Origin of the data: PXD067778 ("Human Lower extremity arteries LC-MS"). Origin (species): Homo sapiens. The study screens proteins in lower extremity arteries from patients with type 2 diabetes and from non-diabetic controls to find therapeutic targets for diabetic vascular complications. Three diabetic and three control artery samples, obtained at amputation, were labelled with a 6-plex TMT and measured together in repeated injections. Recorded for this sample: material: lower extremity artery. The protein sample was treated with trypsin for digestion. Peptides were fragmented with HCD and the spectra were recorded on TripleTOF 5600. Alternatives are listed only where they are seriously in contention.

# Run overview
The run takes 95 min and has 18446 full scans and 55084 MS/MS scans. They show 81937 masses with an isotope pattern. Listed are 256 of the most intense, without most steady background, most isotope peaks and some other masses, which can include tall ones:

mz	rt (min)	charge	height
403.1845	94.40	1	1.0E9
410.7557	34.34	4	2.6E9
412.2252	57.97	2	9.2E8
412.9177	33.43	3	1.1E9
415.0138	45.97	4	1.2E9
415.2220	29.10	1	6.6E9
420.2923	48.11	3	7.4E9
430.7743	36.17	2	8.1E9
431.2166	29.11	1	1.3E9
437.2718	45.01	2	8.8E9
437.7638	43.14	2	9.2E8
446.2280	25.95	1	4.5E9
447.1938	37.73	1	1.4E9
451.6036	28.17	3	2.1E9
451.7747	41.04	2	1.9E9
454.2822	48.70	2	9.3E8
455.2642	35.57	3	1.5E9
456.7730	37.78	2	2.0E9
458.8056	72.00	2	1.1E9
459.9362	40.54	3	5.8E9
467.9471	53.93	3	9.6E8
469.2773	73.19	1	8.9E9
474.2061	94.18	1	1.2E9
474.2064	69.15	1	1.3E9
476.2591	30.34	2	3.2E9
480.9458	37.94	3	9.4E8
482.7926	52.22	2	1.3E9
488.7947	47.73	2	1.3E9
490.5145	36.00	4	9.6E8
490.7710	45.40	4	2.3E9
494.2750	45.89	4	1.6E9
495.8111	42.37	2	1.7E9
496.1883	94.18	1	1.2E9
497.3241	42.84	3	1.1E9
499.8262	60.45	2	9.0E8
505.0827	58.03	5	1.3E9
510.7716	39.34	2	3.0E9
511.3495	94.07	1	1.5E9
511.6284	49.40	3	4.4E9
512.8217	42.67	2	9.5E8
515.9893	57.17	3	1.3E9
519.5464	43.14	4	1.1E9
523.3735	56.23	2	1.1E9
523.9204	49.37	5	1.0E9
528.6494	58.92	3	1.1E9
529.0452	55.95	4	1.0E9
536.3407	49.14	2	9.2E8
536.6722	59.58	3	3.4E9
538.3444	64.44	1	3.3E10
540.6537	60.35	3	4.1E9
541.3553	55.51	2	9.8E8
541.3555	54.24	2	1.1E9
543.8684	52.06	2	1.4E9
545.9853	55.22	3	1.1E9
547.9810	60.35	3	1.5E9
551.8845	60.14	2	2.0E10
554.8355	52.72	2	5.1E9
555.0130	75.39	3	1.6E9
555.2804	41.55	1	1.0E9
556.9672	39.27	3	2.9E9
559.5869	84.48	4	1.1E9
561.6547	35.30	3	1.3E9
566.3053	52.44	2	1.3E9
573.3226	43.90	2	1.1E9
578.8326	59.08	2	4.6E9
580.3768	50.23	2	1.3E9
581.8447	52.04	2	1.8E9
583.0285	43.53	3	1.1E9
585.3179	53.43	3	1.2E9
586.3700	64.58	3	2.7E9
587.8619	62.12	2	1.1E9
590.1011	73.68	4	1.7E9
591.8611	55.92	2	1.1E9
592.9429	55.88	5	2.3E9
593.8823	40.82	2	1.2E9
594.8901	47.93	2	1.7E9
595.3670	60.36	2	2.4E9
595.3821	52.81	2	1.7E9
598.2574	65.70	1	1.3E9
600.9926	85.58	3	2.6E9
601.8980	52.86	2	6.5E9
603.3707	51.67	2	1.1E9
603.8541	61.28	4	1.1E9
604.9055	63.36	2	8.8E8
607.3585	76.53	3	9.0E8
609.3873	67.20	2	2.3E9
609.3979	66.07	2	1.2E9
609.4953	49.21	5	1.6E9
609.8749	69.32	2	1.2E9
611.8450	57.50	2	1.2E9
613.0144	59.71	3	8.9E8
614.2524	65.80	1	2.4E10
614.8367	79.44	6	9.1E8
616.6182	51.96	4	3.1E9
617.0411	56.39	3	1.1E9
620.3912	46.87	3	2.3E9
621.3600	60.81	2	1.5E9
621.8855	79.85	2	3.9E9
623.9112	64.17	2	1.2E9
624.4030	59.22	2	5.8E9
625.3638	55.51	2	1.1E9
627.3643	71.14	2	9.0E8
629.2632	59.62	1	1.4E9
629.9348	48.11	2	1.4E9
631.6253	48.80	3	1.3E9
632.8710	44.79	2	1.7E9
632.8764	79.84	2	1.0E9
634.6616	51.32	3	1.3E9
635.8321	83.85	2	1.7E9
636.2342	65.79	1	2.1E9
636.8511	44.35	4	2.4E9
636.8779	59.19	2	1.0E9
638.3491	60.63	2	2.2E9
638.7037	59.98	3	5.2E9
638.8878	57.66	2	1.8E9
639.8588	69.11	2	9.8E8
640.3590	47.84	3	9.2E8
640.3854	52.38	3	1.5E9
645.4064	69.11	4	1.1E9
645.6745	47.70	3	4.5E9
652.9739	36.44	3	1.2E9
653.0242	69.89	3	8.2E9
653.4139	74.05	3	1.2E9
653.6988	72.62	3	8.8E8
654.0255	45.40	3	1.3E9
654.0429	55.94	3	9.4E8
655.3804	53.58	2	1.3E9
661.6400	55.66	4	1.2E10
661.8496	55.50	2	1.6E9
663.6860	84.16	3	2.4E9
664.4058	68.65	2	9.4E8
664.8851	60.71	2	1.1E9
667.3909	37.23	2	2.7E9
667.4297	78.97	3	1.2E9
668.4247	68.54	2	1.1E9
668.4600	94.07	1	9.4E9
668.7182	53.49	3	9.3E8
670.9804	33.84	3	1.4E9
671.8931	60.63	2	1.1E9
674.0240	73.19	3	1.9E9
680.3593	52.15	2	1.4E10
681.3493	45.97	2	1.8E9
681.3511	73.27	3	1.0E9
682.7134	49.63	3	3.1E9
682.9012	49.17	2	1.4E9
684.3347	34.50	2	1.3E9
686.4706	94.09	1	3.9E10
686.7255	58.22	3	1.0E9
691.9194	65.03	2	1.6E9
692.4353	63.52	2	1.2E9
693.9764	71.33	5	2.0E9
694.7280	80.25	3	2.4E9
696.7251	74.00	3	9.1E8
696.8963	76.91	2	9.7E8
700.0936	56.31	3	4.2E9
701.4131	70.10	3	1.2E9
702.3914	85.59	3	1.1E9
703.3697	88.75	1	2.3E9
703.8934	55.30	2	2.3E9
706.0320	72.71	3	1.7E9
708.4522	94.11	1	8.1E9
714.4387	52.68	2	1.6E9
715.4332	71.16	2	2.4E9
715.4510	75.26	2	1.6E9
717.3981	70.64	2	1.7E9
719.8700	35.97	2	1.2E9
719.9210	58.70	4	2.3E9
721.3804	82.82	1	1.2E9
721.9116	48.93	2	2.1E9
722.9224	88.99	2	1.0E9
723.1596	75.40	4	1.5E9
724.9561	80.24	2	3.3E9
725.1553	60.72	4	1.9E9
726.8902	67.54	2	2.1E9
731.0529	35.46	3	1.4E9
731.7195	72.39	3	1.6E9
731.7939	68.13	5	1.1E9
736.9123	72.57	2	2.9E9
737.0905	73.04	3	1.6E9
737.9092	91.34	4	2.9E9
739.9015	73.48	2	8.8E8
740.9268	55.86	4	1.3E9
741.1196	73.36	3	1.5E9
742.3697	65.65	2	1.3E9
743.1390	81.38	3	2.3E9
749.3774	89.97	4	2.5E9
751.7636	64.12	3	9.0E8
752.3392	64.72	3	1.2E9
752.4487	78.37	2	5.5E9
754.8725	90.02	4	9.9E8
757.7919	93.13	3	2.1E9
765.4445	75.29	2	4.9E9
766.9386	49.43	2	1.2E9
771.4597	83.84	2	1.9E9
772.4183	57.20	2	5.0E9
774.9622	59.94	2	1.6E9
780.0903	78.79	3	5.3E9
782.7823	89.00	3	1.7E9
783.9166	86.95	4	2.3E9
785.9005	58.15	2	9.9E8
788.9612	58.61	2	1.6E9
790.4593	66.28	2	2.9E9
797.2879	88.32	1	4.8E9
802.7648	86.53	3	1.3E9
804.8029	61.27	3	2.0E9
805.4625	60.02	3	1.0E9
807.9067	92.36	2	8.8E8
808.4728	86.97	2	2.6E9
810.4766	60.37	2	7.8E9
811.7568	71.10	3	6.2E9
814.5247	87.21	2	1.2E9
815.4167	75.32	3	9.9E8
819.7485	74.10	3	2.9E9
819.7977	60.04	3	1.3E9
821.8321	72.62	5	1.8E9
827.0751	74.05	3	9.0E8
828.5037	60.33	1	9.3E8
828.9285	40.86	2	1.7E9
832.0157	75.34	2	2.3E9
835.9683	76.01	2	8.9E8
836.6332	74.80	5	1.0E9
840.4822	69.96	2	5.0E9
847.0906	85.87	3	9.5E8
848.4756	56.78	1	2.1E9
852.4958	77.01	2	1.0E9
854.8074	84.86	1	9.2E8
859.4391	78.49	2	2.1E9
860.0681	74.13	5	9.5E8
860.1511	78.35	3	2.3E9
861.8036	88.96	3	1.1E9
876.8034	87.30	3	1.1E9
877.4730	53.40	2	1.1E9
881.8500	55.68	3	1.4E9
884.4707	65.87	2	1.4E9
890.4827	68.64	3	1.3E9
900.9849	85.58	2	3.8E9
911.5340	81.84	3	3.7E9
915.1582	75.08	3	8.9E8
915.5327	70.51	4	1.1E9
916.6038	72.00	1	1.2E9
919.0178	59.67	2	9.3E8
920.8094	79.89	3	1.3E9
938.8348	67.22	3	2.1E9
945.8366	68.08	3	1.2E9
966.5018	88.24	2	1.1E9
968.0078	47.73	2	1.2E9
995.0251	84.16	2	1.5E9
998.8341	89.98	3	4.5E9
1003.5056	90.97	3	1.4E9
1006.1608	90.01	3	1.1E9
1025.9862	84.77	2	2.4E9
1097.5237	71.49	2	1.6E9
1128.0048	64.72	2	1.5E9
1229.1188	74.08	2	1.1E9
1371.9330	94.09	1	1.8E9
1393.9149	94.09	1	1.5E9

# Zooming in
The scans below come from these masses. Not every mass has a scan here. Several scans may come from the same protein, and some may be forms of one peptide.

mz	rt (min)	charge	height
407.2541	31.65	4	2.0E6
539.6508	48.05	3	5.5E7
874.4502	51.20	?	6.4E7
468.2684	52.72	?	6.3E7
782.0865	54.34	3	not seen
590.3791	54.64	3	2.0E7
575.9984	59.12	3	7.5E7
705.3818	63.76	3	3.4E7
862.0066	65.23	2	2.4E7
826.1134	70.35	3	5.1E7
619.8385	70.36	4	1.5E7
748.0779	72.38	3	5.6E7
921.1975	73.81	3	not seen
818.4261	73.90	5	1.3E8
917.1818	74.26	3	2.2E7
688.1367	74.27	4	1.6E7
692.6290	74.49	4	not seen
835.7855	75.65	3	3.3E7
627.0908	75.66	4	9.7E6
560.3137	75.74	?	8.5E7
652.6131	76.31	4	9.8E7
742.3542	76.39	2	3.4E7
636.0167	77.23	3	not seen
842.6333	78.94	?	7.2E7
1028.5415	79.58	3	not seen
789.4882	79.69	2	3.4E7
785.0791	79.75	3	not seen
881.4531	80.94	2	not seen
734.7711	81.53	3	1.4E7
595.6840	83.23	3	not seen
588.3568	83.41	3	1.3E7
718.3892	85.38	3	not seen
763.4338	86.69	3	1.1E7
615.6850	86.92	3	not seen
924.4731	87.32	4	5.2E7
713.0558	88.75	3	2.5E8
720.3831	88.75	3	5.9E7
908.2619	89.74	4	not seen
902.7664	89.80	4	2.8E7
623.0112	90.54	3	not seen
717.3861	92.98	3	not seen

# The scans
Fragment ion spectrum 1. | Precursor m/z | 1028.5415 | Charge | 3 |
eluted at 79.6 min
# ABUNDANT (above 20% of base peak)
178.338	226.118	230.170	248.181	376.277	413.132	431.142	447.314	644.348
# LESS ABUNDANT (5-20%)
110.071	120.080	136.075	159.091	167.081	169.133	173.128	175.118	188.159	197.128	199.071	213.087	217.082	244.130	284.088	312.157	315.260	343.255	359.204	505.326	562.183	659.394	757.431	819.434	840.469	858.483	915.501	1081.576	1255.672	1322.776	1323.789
Top hit: (tmt)-LEGDLTGPSVGVEVPDVELEC(cam)PDAK(tmt), probability 90%
Source protein: Neuroblast differentiation-associated protein AHNAK (AHNAK, Q09666)
Peak identities:
m/z 376.28: y1
m/z 447.31: y2
m/z 659.39: y4
m/z 343.26: b1
m/z 644.35: b4
m/z 757.43: b5
m/z 858.48: b6
m/z 915.50: b7
m/z 1255.67: b11
m/z 840.47: b6-H2O
m/z 1081.58: b9-H2O
m/z 315.26: a1
m/z 226.12: internal SVG-H2O
m/z 244.13: internal SVG
m/z 312.16: internal VPD
m/z 230.17: tag ion

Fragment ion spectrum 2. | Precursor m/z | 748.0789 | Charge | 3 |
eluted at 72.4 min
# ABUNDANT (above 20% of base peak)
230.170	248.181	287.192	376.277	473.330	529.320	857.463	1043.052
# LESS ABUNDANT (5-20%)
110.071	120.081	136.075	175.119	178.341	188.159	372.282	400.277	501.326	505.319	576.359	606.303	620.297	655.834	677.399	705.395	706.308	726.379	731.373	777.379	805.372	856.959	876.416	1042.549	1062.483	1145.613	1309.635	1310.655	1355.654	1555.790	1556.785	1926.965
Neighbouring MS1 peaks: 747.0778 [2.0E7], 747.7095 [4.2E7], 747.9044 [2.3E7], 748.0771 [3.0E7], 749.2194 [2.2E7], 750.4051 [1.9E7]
Top hit: no peptide assigned

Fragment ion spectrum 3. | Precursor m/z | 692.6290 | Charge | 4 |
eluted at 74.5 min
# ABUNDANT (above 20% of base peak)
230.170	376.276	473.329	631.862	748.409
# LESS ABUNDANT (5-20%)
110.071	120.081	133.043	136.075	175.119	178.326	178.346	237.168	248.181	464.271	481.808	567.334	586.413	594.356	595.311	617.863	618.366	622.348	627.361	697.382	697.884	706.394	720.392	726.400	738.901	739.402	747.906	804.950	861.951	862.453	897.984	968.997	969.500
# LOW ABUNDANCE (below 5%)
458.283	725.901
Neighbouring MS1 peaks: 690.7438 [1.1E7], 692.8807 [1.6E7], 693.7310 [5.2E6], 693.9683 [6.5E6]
Top hit: (tmt)-FSMPGFK(tmt)GEGPEVDMNLPK(tmt), probability 90%
Source protein: Neuroblast differentiation-associated protein AHNAK (AHNAK, Q09666)
Peak identities:
m/z 376.28: y1
m/z 473.33: y2
m/z 237.17: y2^2
m/z 586.41: y3
m/z 464.27: b2
m/z 595.31: b3
m/z 627.36: b7^2
m/z 720.39: b9^2
m/z 861.95: b12^2
m/z 969.00: b14^2
m/z 120.08: Imm-F
m/z 230.17: tag ion
m/z 862.45: b12^2 M+1
m/z 969.50: b14^2 M+1

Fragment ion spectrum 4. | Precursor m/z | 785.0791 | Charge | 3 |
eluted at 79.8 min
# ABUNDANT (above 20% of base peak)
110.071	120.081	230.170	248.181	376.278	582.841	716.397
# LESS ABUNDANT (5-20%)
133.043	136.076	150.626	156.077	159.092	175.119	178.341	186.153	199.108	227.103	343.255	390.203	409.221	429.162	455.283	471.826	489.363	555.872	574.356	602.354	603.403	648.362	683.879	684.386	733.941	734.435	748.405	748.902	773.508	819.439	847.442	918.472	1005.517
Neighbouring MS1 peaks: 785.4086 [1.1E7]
Top hit: (tmt)-GPAFNMASPESDFGINLK(tmt), probability 99%
Source protein: Neuroblast differentiation-associated protein AHNAK (AHNAK, Q09666)
Peak identities:
m/z 376.28: y1
m/z 489.36: y2
m/z 603.40: y3
m/z 773.51: y5
m/z 819.44: y13^2
m/z 455.28: b3
m/z 602.35: b4
m/z 716.40: b5
m/z 847.44: b6
m/z 918.47: b7
m/z 1005.52: b8
m/z 574.36: a4
m/z 429.16: internal PESD
m/z 120.08: Imm-F
m/z 230.17: tag ion

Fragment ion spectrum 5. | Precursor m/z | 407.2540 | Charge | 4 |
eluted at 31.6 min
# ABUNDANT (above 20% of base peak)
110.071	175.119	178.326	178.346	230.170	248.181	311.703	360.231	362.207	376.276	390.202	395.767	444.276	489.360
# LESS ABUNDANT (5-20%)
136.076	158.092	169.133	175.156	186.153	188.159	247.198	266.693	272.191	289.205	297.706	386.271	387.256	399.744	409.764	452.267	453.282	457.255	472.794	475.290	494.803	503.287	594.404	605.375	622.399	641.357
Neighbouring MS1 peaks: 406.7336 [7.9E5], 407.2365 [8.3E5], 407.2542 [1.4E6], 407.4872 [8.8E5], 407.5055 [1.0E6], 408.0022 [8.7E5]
Top hit: (tmt)-RVHPVSTMIK(tmt), probability 99%
Source protein: L-lactate dehydrogenase A chain (LDHA, P00338)
Peak identities:
m/z 376.28: y1
m/z 489.36: y2
m/z 386.27: b1
m/z 622.40: b3
m/z 311.70: b3^2
m/z 360.23: b4^2
m/z 409.76: b5^2
m/z 453.28: b6^2
m/z 605.38: b3-NH3
m/z 444.28: b6-H2O^2
m/z 494.80: b7-H2O^2
m/z 594.40: a3
m/z 110.07: Imm-H
m/z 230.17: tag ion

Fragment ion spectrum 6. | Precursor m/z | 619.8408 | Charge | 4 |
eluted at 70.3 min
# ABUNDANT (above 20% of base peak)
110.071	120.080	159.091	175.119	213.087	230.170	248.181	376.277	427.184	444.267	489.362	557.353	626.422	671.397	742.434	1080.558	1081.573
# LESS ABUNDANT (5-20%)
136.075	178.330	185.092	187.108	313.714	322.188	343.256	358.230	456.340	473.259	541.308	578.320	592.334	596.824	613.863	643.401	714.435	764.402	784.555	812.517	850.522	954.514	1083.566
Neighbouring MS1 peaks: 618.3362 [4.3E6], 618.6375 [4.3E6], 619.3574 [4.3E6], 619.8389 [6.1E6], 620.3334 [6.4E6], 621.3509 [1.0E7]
Top hit: (tmt)-VDINAPDVDVQGPDWHLK(tmt), probability 90%
Source protein: Neuroblast differentiation-associated protein AHNAK (AHNAK, Q09666)
Peak identities:
m/z 376.28: y1
m/z 489.36: y2
m/z 626.42: y3
m/z 313.71: y3^2
m/z 541.31: y7^2
m/z 444.27: b2
m/z 557.35: b3
m/z 671.40: b4
m/z 742.43: b5
m/z 954.51: b7
m/z 596.82: y8-NH3^2
m/z 643.40: a4
m/z 714.44: a5
m/z 185.09: internal PD-CO
m/z 213.09: internal PD
m/z 427.18: internal PDVD
m/z 110.07: Imm-H
m/z 159.09: Imm-W
m/z 230.17: tag ion

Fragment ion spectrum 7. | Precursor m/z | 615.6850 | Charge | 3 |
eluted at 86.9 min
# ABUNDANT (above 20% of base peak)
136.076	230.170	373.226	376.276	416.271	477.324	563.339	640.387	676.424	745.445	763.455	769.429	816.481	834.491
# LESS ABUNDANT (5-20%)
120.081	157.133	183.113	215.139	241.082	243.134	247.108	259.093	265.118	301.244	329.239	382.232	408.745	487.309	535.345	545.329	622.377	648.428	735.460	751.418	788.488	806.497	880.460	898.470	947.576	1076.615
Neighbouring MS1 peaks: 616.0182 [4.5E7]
Top hit: (tmt)-VSFLSALEEYTK(tmt), probability 99%
Source protein: Apolipoprotein A-I (APOA1, P02647)
Peak identities:
m/z 376.28: y1
m/z 477.32: y2
m/z 640.39: y3
m/z 769.43: y4
m/z 898.47: y5
m/z 329.24: b1
m/z 416.27: b2
m/z 563.34: b3
m/z 676.42: b4
m/z 763.46: b5
m/z 834.49: b6
m/z 947.58: b7
m/z 1076.62: b8
m/z 622.38: y3-H2O
m/z 751.42: y4-H2O
m/z 880.46: y5-H2O
m/z 545.33: b3-H2O
m/z 745.45: b5-H2O
m/z 816.48: b6-H2O
m/z 301.24: a1
m/z 535.35: a3
m/z 648.43: a4
m/z 735.46: a5
m/z 806.50: a6
m/z 215.14: internal LE-CO
m/z 241.08: internal EE-H2O
m/z 243.13: internal LE
m/z 247.11: internal YT-H2O
m/z 259.09: internal EE
m/z 265.12: internal YT
m/z 120.08: Imm-F
m/z 136.08: Imm-Y
m/z 230.17: tag ion

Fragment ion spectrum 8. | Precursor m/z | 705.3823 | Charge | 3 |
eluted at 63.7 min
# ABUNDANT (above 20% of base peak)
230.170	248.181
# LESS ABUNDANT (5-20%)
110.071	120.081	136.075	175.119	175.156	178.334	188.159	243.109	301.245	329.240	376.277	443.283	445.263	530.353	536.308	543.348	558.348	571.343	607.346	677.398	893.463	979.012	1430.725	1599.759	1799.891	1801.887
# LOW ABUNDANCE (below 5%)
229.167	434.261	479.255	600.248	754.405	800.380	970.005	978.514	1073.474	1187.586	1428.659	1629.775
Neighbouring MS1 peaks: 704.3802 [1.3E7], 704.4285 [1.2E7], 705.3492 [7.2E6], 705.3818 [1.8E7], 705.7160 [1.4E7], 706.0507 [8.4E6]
Top hit: (tmt)-VNQIGSVTESLQAC(cam)K(tmt), carrying a sodium ion in place of a proton (+21.982 Da) at an undetermined site, probability 55% or (tmt)-VNQIGSVTESIQAC(cam)K(tmt) with a sodium ion in place of a proton (+21.982 Da) (unlocalised), probability 35%
Source protein: Alpha-enolase (ENO1, P06733) (or a close relative)
Peak identities, taking the likeliest candidate:
m/z 376.28: y1
m/z 536.31: y2
m/z 607.35: y3
m/z 1187.59: y8
m/z 1430.73: y11
m/z 893.46: y14^2
m/z 329.24: b1
m/z 443.28: b2
m/z 571.34: b3
m/z 301.25: a1
m/z 543.35: a3
m/z 230.17: tag ion

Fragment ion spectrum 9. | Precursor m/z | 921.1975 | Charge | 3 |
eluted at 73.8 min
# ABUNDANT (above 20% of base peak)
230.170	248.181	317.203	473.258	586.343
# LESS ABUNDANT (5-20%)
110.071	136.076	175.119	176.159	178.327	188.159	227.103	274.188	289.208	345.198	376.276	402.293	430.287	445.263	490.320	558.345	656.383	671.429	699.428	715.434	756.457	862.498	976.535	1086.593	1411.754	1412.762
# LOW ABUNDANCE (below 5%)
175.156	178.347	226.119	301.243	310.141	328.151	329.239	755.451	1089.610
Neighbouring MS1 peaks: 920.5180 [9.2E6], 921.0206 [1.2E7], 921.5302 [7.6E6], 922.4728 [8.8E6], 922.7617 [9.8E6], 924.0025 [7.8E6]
Top hit: (tmt)-DQLIYNLLK(tmt)EEQTPQNK(tmt), probability 99%
Source protein: L-lactate dehydrogenase A chain (LDHA, P00338)
Peak identities:
m/z 376.28: y1
m/z 490.32: y2
m/z 715.43: y4
m/z 345.20: b1
m/z 473.26: b2
m/z 586.34: b3
m/z 699.43: b4
m/z 862.50: b5
m/z 976.54: b6
m/z 1089.61: b7
m/z 317.20: a1
m/z 445.26: a2
m/z 558.35: a3
m/z 671.43: a4
m/z 136.08: Imm-Y
m/z 230.17: tag ion

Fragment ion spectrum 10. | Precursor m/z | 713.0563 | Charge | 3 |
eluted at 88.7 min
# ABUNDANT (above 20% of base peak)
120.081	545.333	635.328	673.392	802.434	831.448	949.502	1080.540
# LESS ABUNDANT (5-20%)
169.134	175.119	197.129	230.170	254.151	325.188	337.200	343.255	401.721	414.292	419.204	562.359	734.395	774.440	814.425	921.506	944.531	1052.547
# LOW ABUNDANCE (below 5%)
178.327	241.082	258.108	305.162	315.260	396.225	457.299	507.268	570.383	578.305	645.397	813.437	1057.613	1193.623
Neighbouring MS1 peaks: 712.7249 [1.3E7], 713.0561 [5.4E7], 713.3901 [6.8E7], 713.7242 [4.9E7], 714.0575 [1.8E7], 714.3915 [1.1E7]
Top hit: (tmt)-LAMQEFMILPVGAANFR, probability 99%
Source protein: Alpha-enolase (ENO1, P06733)
Peak identities:
m/z 175.12: y1
m/z 507.27: y4
m/z 578.31: y5
m/z 635.33: y6
m/z 734.40: y7
m/z 831.45: y8
m/z 944.53: y9
m/z 1057.61: y10
m/z 343.26: b1
m/z 414.29: b2
m/z 545.33: b3
m/z 673.39: b4
m/z 802.43: b5
m/z 949.50: b6
m/z 1080.54: b7
m/z 1193.62: b8
m/z 305.16: y2-NH3
m/z 419.20: y3-NH3
m/z 814.43: y8-NH3
m/z 315.26: a1
m/z 645.40: a4
m/z 774.44: a5
m/z 921.51: a6
m/z 1052.55: a7
m/z 169.13: internal PV-CO
m/z 197.13: internal PV
m/z 254.15: internal PVG
m/z 258.11: internal QE
m/z 325.19: internal PVGA
m/z 396.23: internal PVGAA
m/z 120.08: Imm-F
m/z 230.17: tag ion

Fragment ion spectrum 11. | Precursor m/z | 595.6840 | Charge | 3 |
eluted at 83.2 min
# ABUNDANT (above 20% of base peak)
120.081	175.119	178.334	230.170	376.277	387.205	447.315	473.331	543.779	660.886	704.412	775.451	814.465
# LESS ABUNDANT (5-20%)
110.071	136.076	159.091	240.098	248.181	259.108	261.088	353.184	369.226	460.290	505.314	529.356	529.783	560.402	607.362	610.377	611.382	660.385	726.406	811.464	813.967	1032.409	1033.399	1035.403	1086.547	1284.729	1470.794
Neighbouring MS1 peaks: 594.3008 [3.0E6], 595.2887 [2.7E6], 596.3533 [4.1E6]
Top hit: (tmt)-LGLQYMELIPK(tmt) plus a sodium ion in place of a proton (+21.982 Da), site not determined, probability 40%
Source protein: LIM and cysteine-rich domains protein 1 (LMCD1, Q9NZU5), if the peptide is right
Peak identities:
m/z 376.28: y1
m/z 473.33: y2
m/z 1086.55: b7
m/z 136.08: Imm-Y
m/z 230.17: tag ion

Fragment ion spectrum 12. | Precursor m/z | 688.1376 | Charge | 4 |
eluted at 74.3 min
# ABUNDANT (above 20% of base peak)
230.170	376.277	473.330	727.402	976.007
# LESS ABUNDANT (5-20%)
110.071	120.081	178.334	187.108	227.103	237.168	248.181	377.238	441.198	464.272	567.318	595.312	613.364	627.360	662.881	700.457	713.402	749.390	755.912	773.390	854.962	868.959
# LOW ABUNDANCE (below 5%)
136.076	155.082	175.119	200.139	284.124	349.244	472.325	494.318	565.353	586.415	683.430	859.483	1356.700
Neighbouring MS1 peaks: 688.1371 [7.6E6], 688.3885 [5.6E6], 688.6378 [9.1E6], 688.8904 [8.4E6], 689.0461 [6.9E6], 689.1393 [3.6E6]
Top hit: (tmt)-FSMPGFK(tmt)AEGPEVDVNLPK(tmt), probability 99%
Source protein: Neuroblast differentiation-associated protein AHNAK (AHNAK, Q09666)
Peak identities:
m/z 376.28: y1
m/z 473.33: y2
m/z 237.17: y2^2
m/z 586.42: y3
m/z 700.46: y4
m/z 713.40: y11^2
m/z 377.24: b1
m/z 464.27: b2
m/z 595.31: b3
m/z 749.39: b5
m/z 627.36: b7^2
m/z 662.88: b8^2
m/z 727.40: b9^2
m/z 755.91: b10^2
m/z 868.96: b12^2
m/z 976.01: b14^2
m/z 683.43: y4-NH3
m/z 349.24: a1
m/z 567.32: a3
m/z 155.08: internal PG
m/z 227.10: internal PE
m/z 284.12: internal EGP
m/z 441.20: internal PEVD
m/z 120.08: Imm-F
m/z 230.17: tag ion

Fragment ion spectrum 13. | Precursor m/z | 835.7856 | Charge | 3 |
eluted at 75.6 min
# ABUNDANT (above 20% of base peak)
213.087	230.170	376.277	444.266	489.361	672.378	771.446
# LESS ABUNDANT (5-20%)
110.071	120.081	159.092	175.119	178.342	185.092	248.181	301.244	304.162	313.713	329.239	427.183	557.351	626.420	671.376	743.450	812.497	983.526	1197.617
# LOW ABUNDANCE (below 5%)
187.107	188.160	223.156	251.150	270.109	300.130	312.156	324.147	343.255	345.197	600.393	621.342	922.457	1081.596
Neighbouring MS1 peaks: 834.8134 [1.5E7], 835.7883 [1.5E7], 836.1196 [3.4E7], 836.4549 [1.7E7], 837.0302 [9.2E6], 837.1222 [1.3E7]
Top hit: (tmt)-VDIDVPDVDVQGPDWHLK(tmt), probability 99%
Source protein: Neuroblast differentiation-associated protein AHNAK (AHNAK, Q09666)
Peak identities:
m/z 376.28: y1
m/z 489.36: y2
m/z 626.42: y3
m/z 313.71: y3^2
m/z 812.50: y4
m/z 1081.60: y7
m/z 329.24: b1
m/z 444.27: b2
m/z 557.35: b3
m/z 672.38: b4
m/z 771.45: b5
m/z 983.53: b7
m/z 1197.62: b9
m/z 301.24: a1
m/z 743.45: a5
m/z 185.09: internal PD-CO
m/z 213.09: internal PD
m/z 223.16: internal HL-CO
m/z 251.15: internal HL
m/z 270.11: internal GPD
m/z 312.16: internal DVP
m/z 324.15: internal WH
m/z 427.18: internal DVPD
m/z 110.07: Imm-H
m/z 159.09: Imm-W
m/z 230.17: tag ion

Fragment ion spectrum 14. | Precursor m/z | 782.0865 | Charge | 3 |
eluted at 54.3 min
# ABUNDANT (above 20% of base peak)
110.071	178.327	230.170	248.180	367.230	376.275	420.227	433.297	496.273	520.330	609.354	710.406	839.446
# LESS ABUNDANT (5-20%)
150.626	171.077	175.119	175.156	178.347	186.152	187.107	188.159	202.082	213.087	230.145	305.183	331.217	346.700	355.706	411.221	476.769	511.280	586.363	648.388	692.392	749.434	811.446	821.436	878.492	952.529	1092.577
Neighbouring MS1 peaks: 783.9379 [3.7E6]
Top hit: (tmt)-HELTEISNVDVETQSGK(tmt), probability 99%
Source protein: Neuroblast differentiation-associated protein AHNAK (AHNAK, Q09666)
Peak identities:
m/z 376.28: y1
m/z 433.30: y2
m/z 520.33: y3
m/z 648.39: y4
m/z 749.43: y5
m/z 1092.58: y8
m/z 367.23: b1
m/z 496.27: b2
m/z 609.35: b3
m/z 305.18: b3^2
m/z 710.41: b4
m/z 355.71: b4^2
m/z 839.45: b5
m/z 420.23: b5^2
m/z 952.53: b6
m/z 476.77: b6^2
m/z 692.39: b4-H2O
m/z 346.70: b4-H2O^2
m/z 821.44: b5-H2O
m/z 411.22: b5-H2O^2
m/z 511.28: b7-H2O^2
m/z 811.45: a5
m/z 202.08: internal SN
m/z 110.07: Imm-H
m/z 230.17: tag ion

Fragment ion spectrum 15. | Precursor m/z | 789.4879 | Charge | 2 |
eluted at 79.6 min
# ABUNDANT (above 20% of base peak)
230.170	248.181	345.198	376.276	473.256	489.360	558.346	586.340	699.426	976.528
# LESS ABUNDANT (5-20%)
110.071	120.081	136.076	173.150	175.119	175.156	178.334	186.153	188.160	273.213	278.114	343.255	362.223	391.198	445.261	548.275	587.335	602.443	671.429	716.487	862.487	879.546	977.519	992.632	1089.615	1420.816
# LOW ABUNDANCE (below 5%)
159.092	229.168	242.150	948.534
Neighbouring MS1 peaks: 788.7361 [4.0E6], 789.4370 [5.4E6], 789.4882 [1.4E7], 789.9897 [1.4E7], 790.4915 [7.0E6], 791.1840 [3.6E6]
Against scan 9, this peptide measures about 1183.61 Da lighter. The peaks in common include scan 9's b1, b2, b3, b4, b5, b6, b7 and y1.
Top hit: (tmt)-DQLIYNLLK(tmt), probability 99%
Source protein: L-lactate dehydrogenase A chain (LDHA, P00338)
Peak identities:
m/z 376.28: y1
m/z 489.36: y2
m/z 602.44: y3
m/z 716.49: y4
m/z 879.55: y5
m/z 992.63: y6
m/z 345.20: b1
m/z 473.26: b2
m/z 586.34: b3
m/z 699.43: b4
m/z 862.49: b5
m/z 976.53: b6
m/z 1089.62: b7
m/z 445.26: a2
m/z 558.35: a3
m/z 671.43: a4
m/z 948.53: a6
m/z 242.15: internal QL
m/z 278.11: internal YN
m/z 391.20: internal IYN
m/z 136.08: Imm-Y
m/z 230.17: tag ion

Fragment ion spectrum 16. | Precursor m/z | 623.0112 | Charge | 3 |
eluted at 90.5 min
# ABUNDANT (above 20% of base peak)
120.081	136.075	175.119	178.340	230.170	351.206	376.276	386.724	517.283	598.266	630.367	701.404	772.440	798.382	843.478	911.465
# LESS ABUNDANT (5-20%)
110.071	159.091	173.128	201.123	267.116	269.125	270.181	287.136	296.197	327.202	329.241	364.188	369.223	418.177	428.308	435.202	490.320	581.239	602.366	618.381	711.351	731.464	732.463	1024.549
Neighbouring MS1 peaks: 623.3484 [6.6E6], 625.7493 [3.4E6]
Top hit: (tmt)-SAELAAALLSIYMER, probability 99%
Source protein: Extended synaptotagmin-1 (ESYT1, Q9BSJ8)
Peak identities:
m/z 175.12: y1
m/z 435.20: y3
m/z 598.27: y4
m/z 711.35: y5
m/z 798.38: y6
m/z 911.47: y7
m/z 1024.55: y8
m/z 517.28: b3
m/z 630.37: b4
m/z 701.40: b5
m/z 772.44: b6
m/z 843.48: b7
m/z 287.14: y2-NH3
m/z 418.18: y3-NH3
m/z 581.24: y4-NH3
m/z 173.13: internal LS-CO
m/z 201.12: internal LS
m/z 327.20: internal LAAA
m/z 364.19: internal SIY
m/z 136.08: Imm-Y
m/z 230.17: tag ion

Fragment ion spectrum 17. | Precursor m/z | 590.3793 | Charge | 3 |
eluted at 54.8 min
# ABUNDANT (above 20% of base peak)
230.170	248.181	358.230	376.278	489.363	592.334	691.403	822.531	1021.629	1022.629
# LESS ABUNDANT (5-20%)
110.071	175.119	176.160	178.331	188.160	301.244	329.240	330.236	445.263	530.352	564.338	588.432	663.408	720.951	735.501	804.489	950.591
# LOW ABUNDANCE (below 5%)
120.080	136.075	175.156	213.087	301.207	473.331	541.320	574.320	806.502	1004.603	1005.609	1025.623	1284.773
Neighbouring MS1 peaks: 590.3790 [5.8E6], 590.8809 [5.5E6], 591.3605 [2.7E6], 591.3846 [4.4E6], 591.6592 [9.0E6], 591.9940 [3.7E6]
Top hit: (tmt)-VPDVEIK(tmt)GPK(tmt), probability 99%
Source protein: Neuroblast differentiation-associated protein AHNAK (AHNAK, Q09666)
Peak identities:
m/z 376.28: y1
m/z 473.33: y2
m/z 530.35: y3
m/z 720.95: y9^2
m/z 329.24: b1
m/z 541.32: b3
m/z 301.24: a1
m/z 230.17: tag ion

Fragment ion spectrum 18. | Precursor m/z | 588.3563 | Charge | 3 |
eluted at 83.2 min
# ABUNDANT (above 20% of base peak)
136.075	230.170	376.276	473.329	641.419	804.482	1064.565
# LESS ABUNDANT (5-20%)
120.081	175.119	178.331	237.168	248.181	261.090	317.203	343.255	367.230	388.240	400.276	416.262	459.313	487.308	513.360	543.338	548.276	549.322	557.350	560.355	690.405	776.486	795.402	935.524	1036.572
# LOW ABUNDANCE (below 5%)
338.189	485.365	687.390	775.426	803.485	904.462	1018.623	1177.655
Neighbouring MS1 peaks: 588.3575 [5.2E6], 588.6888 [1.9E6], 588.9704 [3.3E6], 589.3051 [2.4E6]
Top hit: (tmt)-LGLQYMELIPK(tmt), probability 99%
Source protein: LIM and cysteine-rich domains protein 1 (LMCD1, Q9NZU5)
Peak identities:
m/z 376.28: y1
m/z 473.33: y2
m/z 237.17: y2^2
m/z 343.26: b1
m/z 400.28: b2
m/z 513.36: b3
m/z 641.42: b4
m/z 804.48: b5
m/z 935.52: b6
m/z 1064.57: b7
m/z 1177.66: b8
m/z 485.37: a3
m/z 776.49: a5
m/z 1036.57: a7
m/z 261.09: internal ME
m/z 136.08: Imm-Y
m/z 230.17: tag ion

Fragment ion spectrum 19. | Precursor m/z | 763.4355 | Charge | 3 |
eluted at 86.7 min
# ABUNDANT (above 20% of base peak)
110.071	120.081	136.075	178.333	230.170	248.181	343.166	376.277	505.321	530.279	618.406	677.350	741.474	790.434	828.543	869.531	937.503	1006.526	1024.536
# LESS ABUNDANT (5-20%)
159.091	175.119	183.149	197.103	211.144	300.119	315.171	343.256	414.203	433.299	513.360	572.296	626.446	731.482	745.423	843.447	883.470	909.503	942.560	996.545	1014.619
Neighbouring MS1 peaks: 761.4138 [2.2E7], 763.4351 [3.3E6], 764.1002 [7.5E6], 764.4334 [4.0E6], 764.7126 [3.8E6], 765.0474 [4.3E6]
Top hit: (tmt)-GNEFLFSHLWPLIEK(tmt), probability 99%
Source protein: Isoamyl acetate-hydrolyzing esterase 1 homolog (IAH1, Q2TAA2)
Peak identities:
m/z 376.28: y1
m/z 505.32: y2
m/z 618.41: y3
m/z 828.54: y5
m/z 1014.62: y6
m/z 530.28: b3
m/z 677.35: b4
m/z 790.43: b5
m/z 937.50: b6
m/z 1024.54: b7
m/z 1006.53: b7-H2O
m/z 572.30: b8-H2O^2
m/z 909.50: a6
m/z 996.55: a7
m/z 183.15: internal PL-CO
m/z 211.14: internal PL
m/z 110.07: Imm-H
m/z 120.08: Imm-F
m/z 159.09: Imm-W
m/z 230.17: tag ion

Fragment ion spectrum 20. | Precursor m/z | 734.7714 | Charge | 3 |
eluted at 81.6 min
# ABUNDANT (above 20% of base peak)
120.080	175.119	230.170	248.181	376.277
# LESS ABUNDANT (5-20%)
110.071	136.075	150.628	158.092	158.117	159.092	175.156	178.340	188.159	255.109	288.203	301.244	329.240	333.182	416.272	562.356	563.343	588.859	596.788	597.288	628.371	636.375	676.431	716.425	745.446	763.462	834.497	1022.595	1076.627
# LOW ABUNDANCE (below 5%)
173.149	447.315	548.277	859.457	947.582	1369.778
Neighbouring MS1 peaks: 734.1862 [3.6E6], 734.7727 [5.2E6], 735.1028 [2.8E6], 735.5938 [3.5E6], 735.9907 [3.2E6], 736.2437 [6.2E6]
Relative to scan 7, this peptide measures about 357.26 Da heavier. The peaks in common include that scan's b2, b3, b4, b5, b6, b7, b8 and y1.
Top hit: (tmt)-VSFLSALEEYTK(tmt)K(tmt), probability 99%
Source protein: Apolipoprotein A-I (APOA1, P02647)
Peak identities:
m/z 376.28: y1
m/z 628.37: y6^2
m/z 329.24: b1
m/z 416.27: b2
m/z 563.34: b3
m/z 676.43: b4
m/z 763.46: b5
m/z 834.50: b6
m/z 947.58: b7
m/z 1076.63: b8
m/z 745.45: b5-H2O
m/z 301.24: a1
m/z 120.08: Imm-F
m/z 136.08: Imm-Y
m/z 230.17: tag ion

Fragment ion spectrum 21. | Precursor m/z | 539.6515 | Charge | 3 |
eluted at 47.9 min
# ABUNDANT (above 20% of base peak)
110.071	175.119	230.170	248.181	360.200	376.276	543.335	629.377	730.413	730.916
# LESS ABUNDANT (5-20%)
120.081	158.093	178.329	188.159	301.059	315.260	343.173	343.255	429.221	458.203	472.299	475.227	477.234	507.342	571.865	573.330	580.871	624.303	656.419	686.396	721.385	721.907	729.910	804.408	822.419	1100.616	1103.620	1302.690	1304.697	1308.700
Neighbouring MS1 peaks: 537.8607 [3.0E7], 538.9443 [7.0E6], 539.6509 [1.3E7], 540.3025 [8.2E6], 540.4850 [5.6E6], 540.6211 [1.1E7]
Top hit: (tmt)-LEALK(tmt)EN(deam)GGAR, probability 99%
Source protein: Apolipoprotein A-I (APOA1, P02647)
Peak identities:
m/z 175.12: y1
m/z 360.20: y4
m/z 475.23: y5
m/z 573.33: y9^2
m/z 343.26: b1
m/z 472.30: b2
m/z 543.34: b3
m/z 656.42: b4
m/z 507.34: b5^2
m/z 571.87: b6^2
m/z 629.38: b7^2
m/z 686.40: b9^2
m/z 158.09: y1-NH3
m/z 343.17: y4-NH3
m/z 458.20: y5-NH3
m/z 315.26: a1
m/z 230.17: tag ion

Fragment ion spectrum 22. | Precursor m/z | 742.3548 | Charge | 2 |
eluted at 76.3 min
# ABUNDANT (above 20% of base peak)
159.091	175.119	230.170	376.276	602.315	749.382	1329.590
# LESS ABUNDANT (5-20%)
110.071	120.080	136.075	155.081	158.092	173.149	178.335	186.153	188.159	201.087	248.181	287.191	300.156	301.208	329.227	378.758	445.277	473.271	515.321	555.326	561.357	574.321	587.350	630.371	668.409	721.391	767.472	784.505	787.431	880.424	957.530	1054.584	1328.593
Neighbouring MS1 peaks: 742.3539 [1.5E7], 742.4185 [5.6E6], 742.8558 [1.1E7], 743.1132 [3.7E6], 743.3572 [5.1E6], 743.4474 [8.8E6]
Top hit: (tmt)-GWEFMWNER, probability 99%
Source protein: Creatine kinase S-type, mitochondrial (CKMT2, P17540) (or a close relative)
Peak identities:
m/z 175.12: y1
m/z 287.19: b1
m/z 473.27: b2
m/z 602.32: b3
m/z 749.38: b4
m/z 880.42: b5
m/z 158.09: y1-NH3
m/z 445.28: a2
m/z 574.32: a3
m/z 721.39: a4
m/z 120.08: Imm-F
m/z 159.09: Imm-W
m/z 230.17: tag ion
Likely co-fragmented peptide: (tmt)-RWLVLC(cam)NPGLAEVIAER, charge 3, m/z 742.42; its peaks: y5 587.35, b4 784.51, y7 787.43, y9 957.53, y10 1054.58

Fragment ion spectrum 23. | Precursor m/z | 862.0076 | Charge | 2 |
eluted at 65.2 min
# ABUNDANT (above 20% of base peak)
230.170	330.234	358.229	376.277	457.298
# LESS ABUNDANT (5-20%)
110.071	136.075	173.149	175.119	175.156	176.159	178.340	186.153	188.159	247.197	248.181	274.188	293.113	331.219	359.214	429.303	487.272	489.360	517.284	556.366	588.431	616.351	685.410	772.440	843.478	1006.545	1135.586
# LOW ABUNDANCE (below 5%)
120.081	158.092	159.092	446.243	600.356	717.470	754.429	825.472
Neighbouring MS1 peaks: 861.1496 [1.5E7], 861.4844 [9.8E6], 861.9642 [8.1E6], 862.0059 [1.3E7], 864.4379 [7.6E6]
Top hit: (tmt)-QVVESAYEVIK(tmt), probability 99%
Source protein: L-lactate dehydrogenase A chain (LDHA, P00338)
Peak identities:
m/z 376.28: y1
m/z 489.36: y2
m/z 588.43: y3
m/z 717.47: y4
m/z 358.23: b1
m/z 457.30: b2
m/z 556.37: b3
m/z 685.41: b4
m/z 772.44: b5
m/z 843.48: b6
m/z 1006.55: b7
m/z 1135.59: b8
m/z 754.43: b5-H2O
m/z 825.47: b6-H2O
m/z 330.23: a1
m/z 429.30: a2
m/z 293.11: internal YE
m/z 136.08: Imm-Y
m/z 230.17: tag ion

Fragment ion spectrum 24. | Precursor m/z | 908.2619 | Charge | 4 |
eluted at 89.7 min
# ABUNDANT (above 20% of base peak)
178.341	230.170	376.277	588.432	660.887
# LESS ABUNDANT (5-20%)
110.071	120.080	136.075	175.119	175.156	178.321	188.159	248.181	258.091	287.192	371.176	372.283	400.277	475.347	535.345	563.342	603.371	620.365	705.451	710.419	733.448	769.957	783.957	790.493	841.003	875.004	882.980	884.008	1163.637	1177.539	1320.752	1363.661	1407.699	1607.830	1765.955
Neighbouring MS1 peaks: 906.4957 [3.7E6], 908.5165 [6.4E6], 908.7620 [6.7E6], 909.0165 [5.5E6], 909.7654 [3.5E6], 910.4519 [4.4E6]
Top hit: (tmt)-GLYGIK(tmt)DDVFLSVPC(cam)ILGQNGISDLVK(tmt), carrying a sodium ion in place of a proton (+21.982 Da) at an undetermined site, probability 90%
Source protein: L-lactate dehydrogenase A chain (LDHA, P00338)
Peak identities:
m/z 376.28: y1
m/z 475.35: y2
m/z 588.43: y3
m/z 882.98: y14^2
m/z 287.19: b1
m/z 400.28: b2
m/z 563.34: b3
m/z 620.37: b4
m/z 733.45: b5
m/z 603.37: b7^2
m/z 1320.75: b8
m/z 660.89: b8^2
m/z 710.42: b9^2
m/z 783.96: b10^2
m/z 884.01: b12^2
m/z 875.00: b12-H2O^2
m/z 372.28: a2
m/z 535.35: a3
m/z 705.45: a5
m/z 258.09: internal PC(cam)
m/z 371.18: internal PC(cam)I
m/z 120.08: Imm-F
m/z 136.08: Imm-Y
m/z 230.17: tag ion

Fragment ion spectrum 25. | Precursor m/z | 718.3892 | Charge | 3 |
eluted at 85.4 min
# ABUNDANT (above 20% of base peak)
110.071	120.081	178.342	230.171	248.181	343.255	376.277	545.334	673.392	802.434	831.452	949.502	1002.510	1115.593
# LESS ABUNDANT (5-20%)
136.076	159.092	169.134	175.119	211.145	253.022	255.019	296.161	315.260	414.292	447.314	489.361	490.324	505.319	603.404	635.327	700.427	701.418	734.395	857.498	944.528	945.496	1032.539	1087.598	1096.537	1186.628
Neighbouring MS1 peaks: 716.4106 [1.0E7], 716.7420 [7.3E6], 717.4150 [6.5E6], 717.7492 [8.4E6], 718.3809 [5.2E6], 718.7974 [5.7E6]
Relative to scan 10, this peptide measures about 16.00 Da heavier. Recurring here: that scan's b4, b5, b6, y1, y6, y7, y8 and y9. Shifted by that mass: that scan's b7 to 1096.54.
Top hit: (tmt)-LAMQEFM(ox)ILPVGAANFR, probability 99%
Source protein: Alpha-enolase (ENO1, P06733)
Peak identities:
m/z 175.12: y1
m/z 635.33: y6
m/z 734.40: y7
m/z 831.45: y8
m/z 944.53: y9
m/z 343.26: b1
m/z 414.29: b2
m/z 545.33: b3
m/z 673.39: b4
m/z 802.43: b5
m/z 949.50: b6
m/z 1096.54: b7
m/z 1032.54: b7-CH4SO
m/z 315.26: a1
m/z 211.15: internal LP
m/z 120.08: Imm-F
m/z 230.17: tag ion

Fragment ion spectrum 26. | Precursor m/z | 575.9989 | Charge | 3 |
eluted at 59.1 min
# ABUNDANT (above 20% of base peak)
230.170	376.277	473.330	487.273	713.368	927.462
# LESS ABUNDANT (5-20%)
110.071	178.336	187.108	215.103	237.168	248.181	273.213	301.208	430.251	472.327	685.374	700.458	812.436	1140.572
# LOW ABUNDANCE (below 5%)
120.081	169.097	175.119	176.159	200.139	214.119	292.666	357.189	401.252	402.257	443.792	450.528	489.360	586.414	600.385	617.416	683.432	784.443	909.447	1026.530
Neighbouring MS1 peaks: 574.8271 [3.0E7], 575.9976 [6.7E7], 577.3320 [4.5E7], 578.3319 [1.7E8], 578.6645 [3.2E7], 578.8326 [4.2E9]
Relative to scan 12, this peptide measures about 1023.55 Da lighter. Shared peaks include that scan's y1, y2, y2^2, y3 and y4.
Top hit: (tmt)-AEGPEVDVNLPK(tmt), probability 99%
Source protein: Neuroblast differentiation-associated protein AHNAK (AHNAK, Q09666)
Peak identities:
m/z 376.28: y1
m/z 473.33: y2
m/z 237.17: y2^2
m/z 586.41: y3
m/z 700.46: y4
m/z 301.21: b1
m/z 430.25: b2
m/z 487.27: b3
m/z 713.37: b5
m/z 812.44: b6
m/z 927.46: b7
m/z 1026.53: b8
m/z 1140.57: b9
m/z 683.43: y4-NH3
m/z 909.45: b7-H2O
m/z 273.21: a1
m/z 402.26: a2
m/z 685.37: a5
m/z 784.44: a6
m/z 187.11: internal VD-CO
m/z 214.12: internal VN
m/z 215.10: internal VD
m/z 230.17: tag ion

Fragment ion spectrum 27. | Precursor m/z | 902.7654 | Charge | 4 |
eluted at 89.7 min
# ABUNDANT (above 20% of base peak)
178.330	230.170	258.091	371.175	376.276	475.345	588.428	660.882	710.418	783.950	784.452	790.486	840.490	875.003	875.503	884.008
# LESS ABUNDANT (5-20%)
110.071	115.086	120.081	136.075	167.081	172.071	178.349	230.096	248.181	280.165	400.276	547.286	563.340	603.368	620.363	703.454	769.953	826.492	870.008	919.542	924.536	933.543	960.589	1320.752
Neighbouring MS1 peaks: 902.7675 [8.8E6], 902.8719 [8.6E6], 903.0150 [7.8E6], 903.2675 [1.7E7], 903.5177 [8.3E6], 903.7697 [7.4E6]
Compared with scan 24, the neutral mass is about 21.99 Da lighter. The peaks in common include scan 24's b8, b8^2, b9^2, b10^2, b12^2, y1, y2 and y3.
Top hit: (tmt)-GLYGIK(tmt)DDVFLSVPC(cam)ILGQNGISDLVK(tmt), probability 99%
Source protein: L-lactate dehydrogenase A chain (LDHA, P00338)
Peak identities:
m/z 376.28: y1
m/z 475.35: y2
m/z 588.43: y3
m/z 703.45: y4
m/z 790.49: y5
m/z 960.59: y7
m/z 400.28: b2
m/z 563.34: b3
m/z 620.36: b4
m/z 603.37: b7^2
m/z 1320.75: b8
m/z 660.88: b8^2
m/z 710.42: b9^2
m/z 783.95: b10^2
m/z 840.49: b11^2
m/z 884.01: b12^2
m/z 933.54: b13^2
m/z 875.00: b12-H2O^2
m/z 875.50: b12-NH3^2
m/z 924.54: b13-H2O^2
m/z 172.07: internal NG
m/z 230.10: internal PC(cam)-CO
m/z 258.09: internal PC(cam)
m/z 371.18: internal PC(cam)I
m/z 120.08: Imm-F
m/z 136.08: Imm-Y
m/z 230.17: tag ion
m/z 784.45: b10^2 M+1

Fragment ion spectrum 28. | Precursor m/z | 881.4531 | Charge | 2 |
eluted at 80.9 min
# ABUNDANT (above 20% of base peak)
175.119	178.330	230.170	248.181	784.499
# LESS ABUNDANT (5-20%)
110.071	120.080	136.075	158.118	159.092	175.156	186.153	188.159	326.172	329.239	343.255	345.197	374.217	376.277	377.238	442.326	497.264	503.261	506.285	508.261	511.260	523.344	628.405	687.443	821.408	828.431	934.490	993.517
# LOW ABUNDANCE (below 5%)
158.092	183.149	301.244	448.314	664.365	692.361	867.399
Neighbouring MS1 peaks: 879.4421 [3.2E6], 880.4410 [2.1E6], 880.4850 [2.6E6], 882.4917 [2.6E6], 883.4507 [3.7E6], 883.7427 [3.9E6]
Top hit: (tmt)-FEWELPLDEAQR, probability 99%
Source protein: Extended synaptotagmin-1 (ESYT1, Q9BSJ8)
Peak identities:
m/z 175.12: y1
m/z 374.22: y3
m/z 503.26: y4
m/z 828.43: y7
m/z 377.24: b1
m/z 506.29: b2
m/z 692.36: b3
m/z 821.41: b4
m/z 934.49: b5
m/z 158.09: y1-NH3
m/z 664.37: a3
m/z 326.17: internal PLD
m/z 120.08: Imm-F
m/z 159.09: Imm-W
m/z 230.17: tag ion

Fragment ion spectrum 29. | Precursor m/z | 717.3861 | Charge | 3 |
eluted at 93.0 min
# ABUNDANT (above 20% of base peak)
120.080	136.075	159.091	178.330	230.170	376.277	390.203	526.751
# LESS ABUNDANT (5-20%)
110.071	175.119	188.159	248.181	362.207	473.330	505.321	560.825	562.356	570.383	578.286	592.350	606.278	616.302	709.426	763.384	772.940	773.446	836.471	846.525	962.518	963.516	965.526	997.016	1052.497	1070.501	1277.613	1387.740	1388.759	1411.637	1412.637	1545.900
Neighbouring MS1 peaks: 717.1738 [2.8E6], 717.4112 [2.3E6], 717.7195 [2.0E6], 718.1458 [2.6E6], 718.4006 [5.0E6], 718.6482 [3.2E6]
Top hit: (tmt)-C(cam)SEPLVDLIYFWK(tmt) and a sodium ion in place of a proton (+21.982 Da), position not fixed by the fragments, probability 90%
Source protein: LIM and cysteine-rich domains protein 1 (LMCD1, Q9NZU5)
Peak identities:
m/z 376.28: y1
m/z 562.36: y2
m/z 709.43: y3
m/z 772.94: y10^2
m/z 390.20: b1
m/z 606.28: b3
m/z 1052.50: b7
m/z 362.21: a1
m/z 578.29: a3
m/z 120.08: Imm-F
m/z 136.08: Imm-Y
m/z 159.09: Imm-W
m/z 230.17: tag ion
m/z 773.45: y10^2 M+1

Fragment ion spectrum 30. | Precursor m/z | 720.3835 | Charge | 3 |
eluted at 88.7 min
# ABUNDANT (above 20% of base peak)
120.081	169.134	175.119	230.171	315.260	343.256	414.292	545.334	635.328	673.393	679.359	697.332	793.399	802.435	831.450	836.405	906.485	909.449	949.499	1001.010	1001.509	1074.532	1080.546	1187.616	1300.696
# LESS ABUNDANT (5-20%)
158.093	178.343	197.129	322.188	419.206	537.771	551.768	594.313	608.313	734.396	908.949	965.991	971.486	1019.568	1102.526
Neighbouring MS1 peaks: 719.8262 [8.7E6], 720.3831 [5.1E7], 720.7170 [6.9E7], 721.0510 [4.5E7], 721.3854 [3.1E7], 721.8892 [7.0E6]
Top hit: unknown

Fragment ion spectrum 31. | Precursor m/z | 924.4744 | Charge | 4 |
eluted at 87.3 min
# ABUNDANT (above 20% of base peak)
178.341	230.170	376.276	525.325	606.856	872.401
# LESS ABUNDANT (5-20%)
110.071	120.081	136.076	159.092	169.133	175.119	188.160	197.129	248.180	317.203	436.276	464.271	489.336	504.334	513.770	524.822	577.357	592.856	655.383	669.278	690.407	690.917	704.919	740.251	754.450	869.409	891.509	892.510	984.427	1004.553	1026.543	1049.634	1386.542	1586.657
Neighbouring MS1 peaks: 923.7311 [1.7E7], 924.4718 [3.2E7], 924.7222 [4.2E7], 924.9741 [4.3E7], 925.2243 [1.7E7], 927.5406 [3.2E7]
Top hit: (tmt)-SFIK(tmt)DYPVVSIEDPFDQDDWGAWQK(tmt) with a sodium ion in place of a proton (+21.982 Da); the site is not settled, probability 90%
Source protein: Alpha-enolase (ENO1, P06733)
Peak identities:
m/z 376.28: y1
m/z 504.33: y2
m/z 1004.55: y6
m/z 872.40: y12^2
m/z 317.20: b1
m/z 464.27: b2
m/z 577.36: b3
m/z 1049.63: b5
m/z 525.33: b5^2
m/z 606.86: b6^2
m/z 655.38: b7^2
m/z 704.92: b8^2
m/z 754.45: b9^2
m/z 436.28: a2
m/z 169.13: internal PV-CO
m/z 197.13: internal PV
m/z 740.25: internal PFDQDD(na)
m/z 120.08: Imm-F
m/z 136.08: Imm-Y
m/z 159.09: Imm-W
m/z 230.17: tag ion

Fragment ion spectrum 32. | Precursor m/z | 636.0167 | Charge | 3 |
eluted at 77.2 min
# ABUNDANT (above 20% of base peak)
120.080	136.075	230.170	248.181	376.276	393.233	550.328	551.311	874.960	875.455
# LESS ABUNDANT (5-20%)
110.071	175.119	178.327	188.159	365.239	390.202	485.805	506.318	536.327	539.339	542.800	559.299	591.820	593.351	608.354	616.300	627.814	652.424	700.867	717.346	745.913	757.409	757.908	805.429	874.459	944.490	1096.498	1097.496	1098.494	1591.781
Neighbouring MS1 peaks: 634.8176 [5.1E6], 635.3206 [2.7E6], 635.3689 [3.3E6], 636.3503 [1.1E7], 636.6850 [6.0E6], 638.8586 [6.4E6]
Top hit: (tmt)-YISPDQLADLYK(tmt) with a sodium ion in place of a proton (+21.982 Da); the site is not settled, probability 90%
Source protein: Alpha-enolase (ENO1, P06733)
Peak identities:
m/z 376.28: y1
m/z 539.34: y2
m/z 652.42: y3
m/z 551.31: y7^2
m/z 700.87: y10^2
m/z 757.41: y11^2
m/z 393.23: b1
m/z 506.32: b2
m/z 593.35: b3
m/z 805.43: b5
m/z 542.80: y7-NH3^2
m/z 365.24: a1
m/z 136.08: Imm-Y
m/z 230.17: tag ion
m/z 757.91: y11^2 M+1

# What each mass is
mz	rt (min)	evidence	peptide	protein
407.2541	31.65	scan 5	(tmt)-RVHPVSTMIK(tmt)	LDHA
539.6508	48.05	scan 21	(tmt)-LEALK(tmt)EN(deam)GGAR	APOA1
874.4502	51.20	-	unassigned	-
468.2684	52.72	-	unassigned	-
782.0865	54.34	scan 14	(tmt)-HELTEISNVDVETQSGK(tmt)	AHNAK
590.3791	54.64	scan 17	(tmt)-VPDVEIK(tmt)GPK(tmt)	AHNAK
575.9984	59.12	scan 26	(tmt)-AEGPEVDVNLPK(tmt)	AHNAK
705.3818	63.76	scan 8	(tmt)-VNQIGSVTESLQAC(cam)K(tmt) and a sodium ion in place of a proton (+21.982 Da), position not fixed by the fragments (I or L uncertain)	ENO1 (or a close relative)
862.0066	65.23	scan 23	(tmt)-QVVESAYEVIK(tmt)	LDHA
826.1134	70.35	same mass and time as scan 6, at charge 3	(tmt)-VDINAPDVDVQGPDWHLK(tmt)	AHNAK
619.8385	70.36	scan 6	(tmt)-VDINAPDVDVQGPDWHLK(tmt)	AHNAK
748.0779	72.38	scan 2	unassigned	-
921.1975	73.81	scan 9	(tmt)-DQLIYNLLK(tmt)EEQTPQNK(tmt)	LDHA
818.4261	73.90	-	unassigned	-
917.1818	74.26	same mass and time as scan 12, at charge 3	(tmt)-FSMPGFK(tmt)AEGPEVDVNLPK(tmt)	AHNAK
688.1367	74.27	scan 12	(tmt)-FSMPGFK(tmt)AEGPEVDVNLPK(tmt)	AHNAK
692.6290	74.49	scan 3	(tmt)-FSMPGFK(tmt)GEGPEVDMNLPK(tmt)	AHNAK
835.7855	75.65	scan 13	(tmt)-VDIDVPDVDVQGPDWHLK(tmt)	AHNAK
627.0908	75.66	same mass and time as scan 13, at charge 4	(tmt)-VDIDVPDVDVQGPDWHLK(tmt)	AHNAK
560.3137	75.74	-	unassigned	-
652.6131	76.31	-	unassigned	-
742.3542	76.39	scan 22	(tmt)-GWEFMWNER	CKMT2 (or a close relative)
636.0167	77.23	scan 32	(tmt)-YISPDQLADLYK(tmt) with a sodium ion in place of a proton (+21.982 Da) (unlocalised)	ENO1
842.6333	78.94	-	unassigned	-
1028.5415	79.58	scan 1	(tmt)-LEGDLTGPSVGVEVPDVELEC(cam)PDAK(tmt)	AHNAK
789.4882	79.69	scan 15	(tmt)-DQLIYNLLK(tmt)	LDHA
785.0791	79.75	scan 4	(tmt)-GPAFNMASPESDFGINLK(tmt)	AHNAK
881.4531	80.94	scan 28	(tmt)-FEWELPLDEAQR	ESYT1
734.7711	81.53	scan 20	(tmt)-VSFLSALEEYTK(tmt)K(tmt)	APOA1
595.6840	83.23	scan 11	(tmt)-LGLQYMELIPK(tmt) + a sodium ion in place of a proton (+21.982 Da) (site open) (only a guess)	LMCD1, if the peptide is right
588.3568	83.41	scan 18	(tmt)-LGLQYMELIPK(tmt)	LMCD1
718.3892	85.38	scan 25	(tmt)-LAMQEFM(ox)ILPVGAANFR	ENO1
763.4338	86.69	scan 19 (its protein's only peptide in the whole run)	(tmt)-GNEFLFSHLWPLIEK(tmt)	IAH1 (rests on one peptide)
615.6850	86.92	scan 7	(tmt)-VSFLSALEEYTK(tmt)	APOA1
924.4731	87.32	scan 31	(tmt)-SFIK(tmt)DYPVVSIEDPFDQDDWGAWQK(tmt) + a sodium ion in place of a proton (+21.982 Da) (site open)	ENO1
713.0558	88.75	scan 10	(tmt)-LAMQEFMILPVGAANFR	ENO1
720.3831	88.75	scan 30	unassigned	-
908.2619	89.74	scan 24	(tmt)-GLYGIK(tmt)DDVFLSVPC(cam)ILGQNGISDLVK(tmt) with a sodium ion in place of a proton (+21.982 Da); the site is not settled	LDHA
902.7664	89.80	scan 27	(tmt)-GLYGIK(tmt)DDVFLSVPC(cam)ILGQNGISDLVK(tmt)	LDHA
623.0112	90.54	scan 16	(tmt)-SAELAAALLSIYMER	ESYT1
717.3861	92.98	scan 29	(tmt)-C(cam)SEPLVDLIYFWK(tmt) plus a sodium ion in place of a proton (+21.982 Da), site not determined	LMCD1

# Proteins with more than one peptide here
- Scans 1, 3, 4, 6, 12, 13, 14, 17 and 26: 9 peptides of Neuroblast differentiation-associated protein AHNAK (AHNAK, Q09666). These scans cover residues 187-203, 764-775, 885-903, 1226-1235, 1518-1536, 1880-1904, 3132-3149, 4170-4187 and 5545-5562 of its 5890 residues.
- Scans 5, 9, 15, 23, 24 and 27: 5 peptides of L-lactate dehydrogenase A chain (LDHA, P00338). These scans cover residues 6-22, 233-243 and 269-305 of its 332 residues.
- Scans 7, 20 and 21: 3 peptides of Apolipoprotein A-I (APOA1, P02647). These scans cover residues 202-212 and 251-263 of its 267 residues.
- Scans 8, 10, 25, 31 and 32: 4 peptides of Alpha-enolase (ENO1, P06733). These scans cover residues 163-179, 270-306 and 344-358 of its 434 residues. 1 of the peptides could also come from a close relative.
- Scans 16 and 28: 2 peptides of Extended synaptotagmin-1 (ESYT1, Q9BSJ8). These scans cover residues 792-806 and 1041-1052 of its 1104 residues.
- Scans 18 and 29: 2 peptides of LIM and cysteine-rich domains protein 1 (LMCD1, Q9NZU5). These scans cover residues 129-139 and 278-290 of its 365 residues. Scan 11 may belong here too.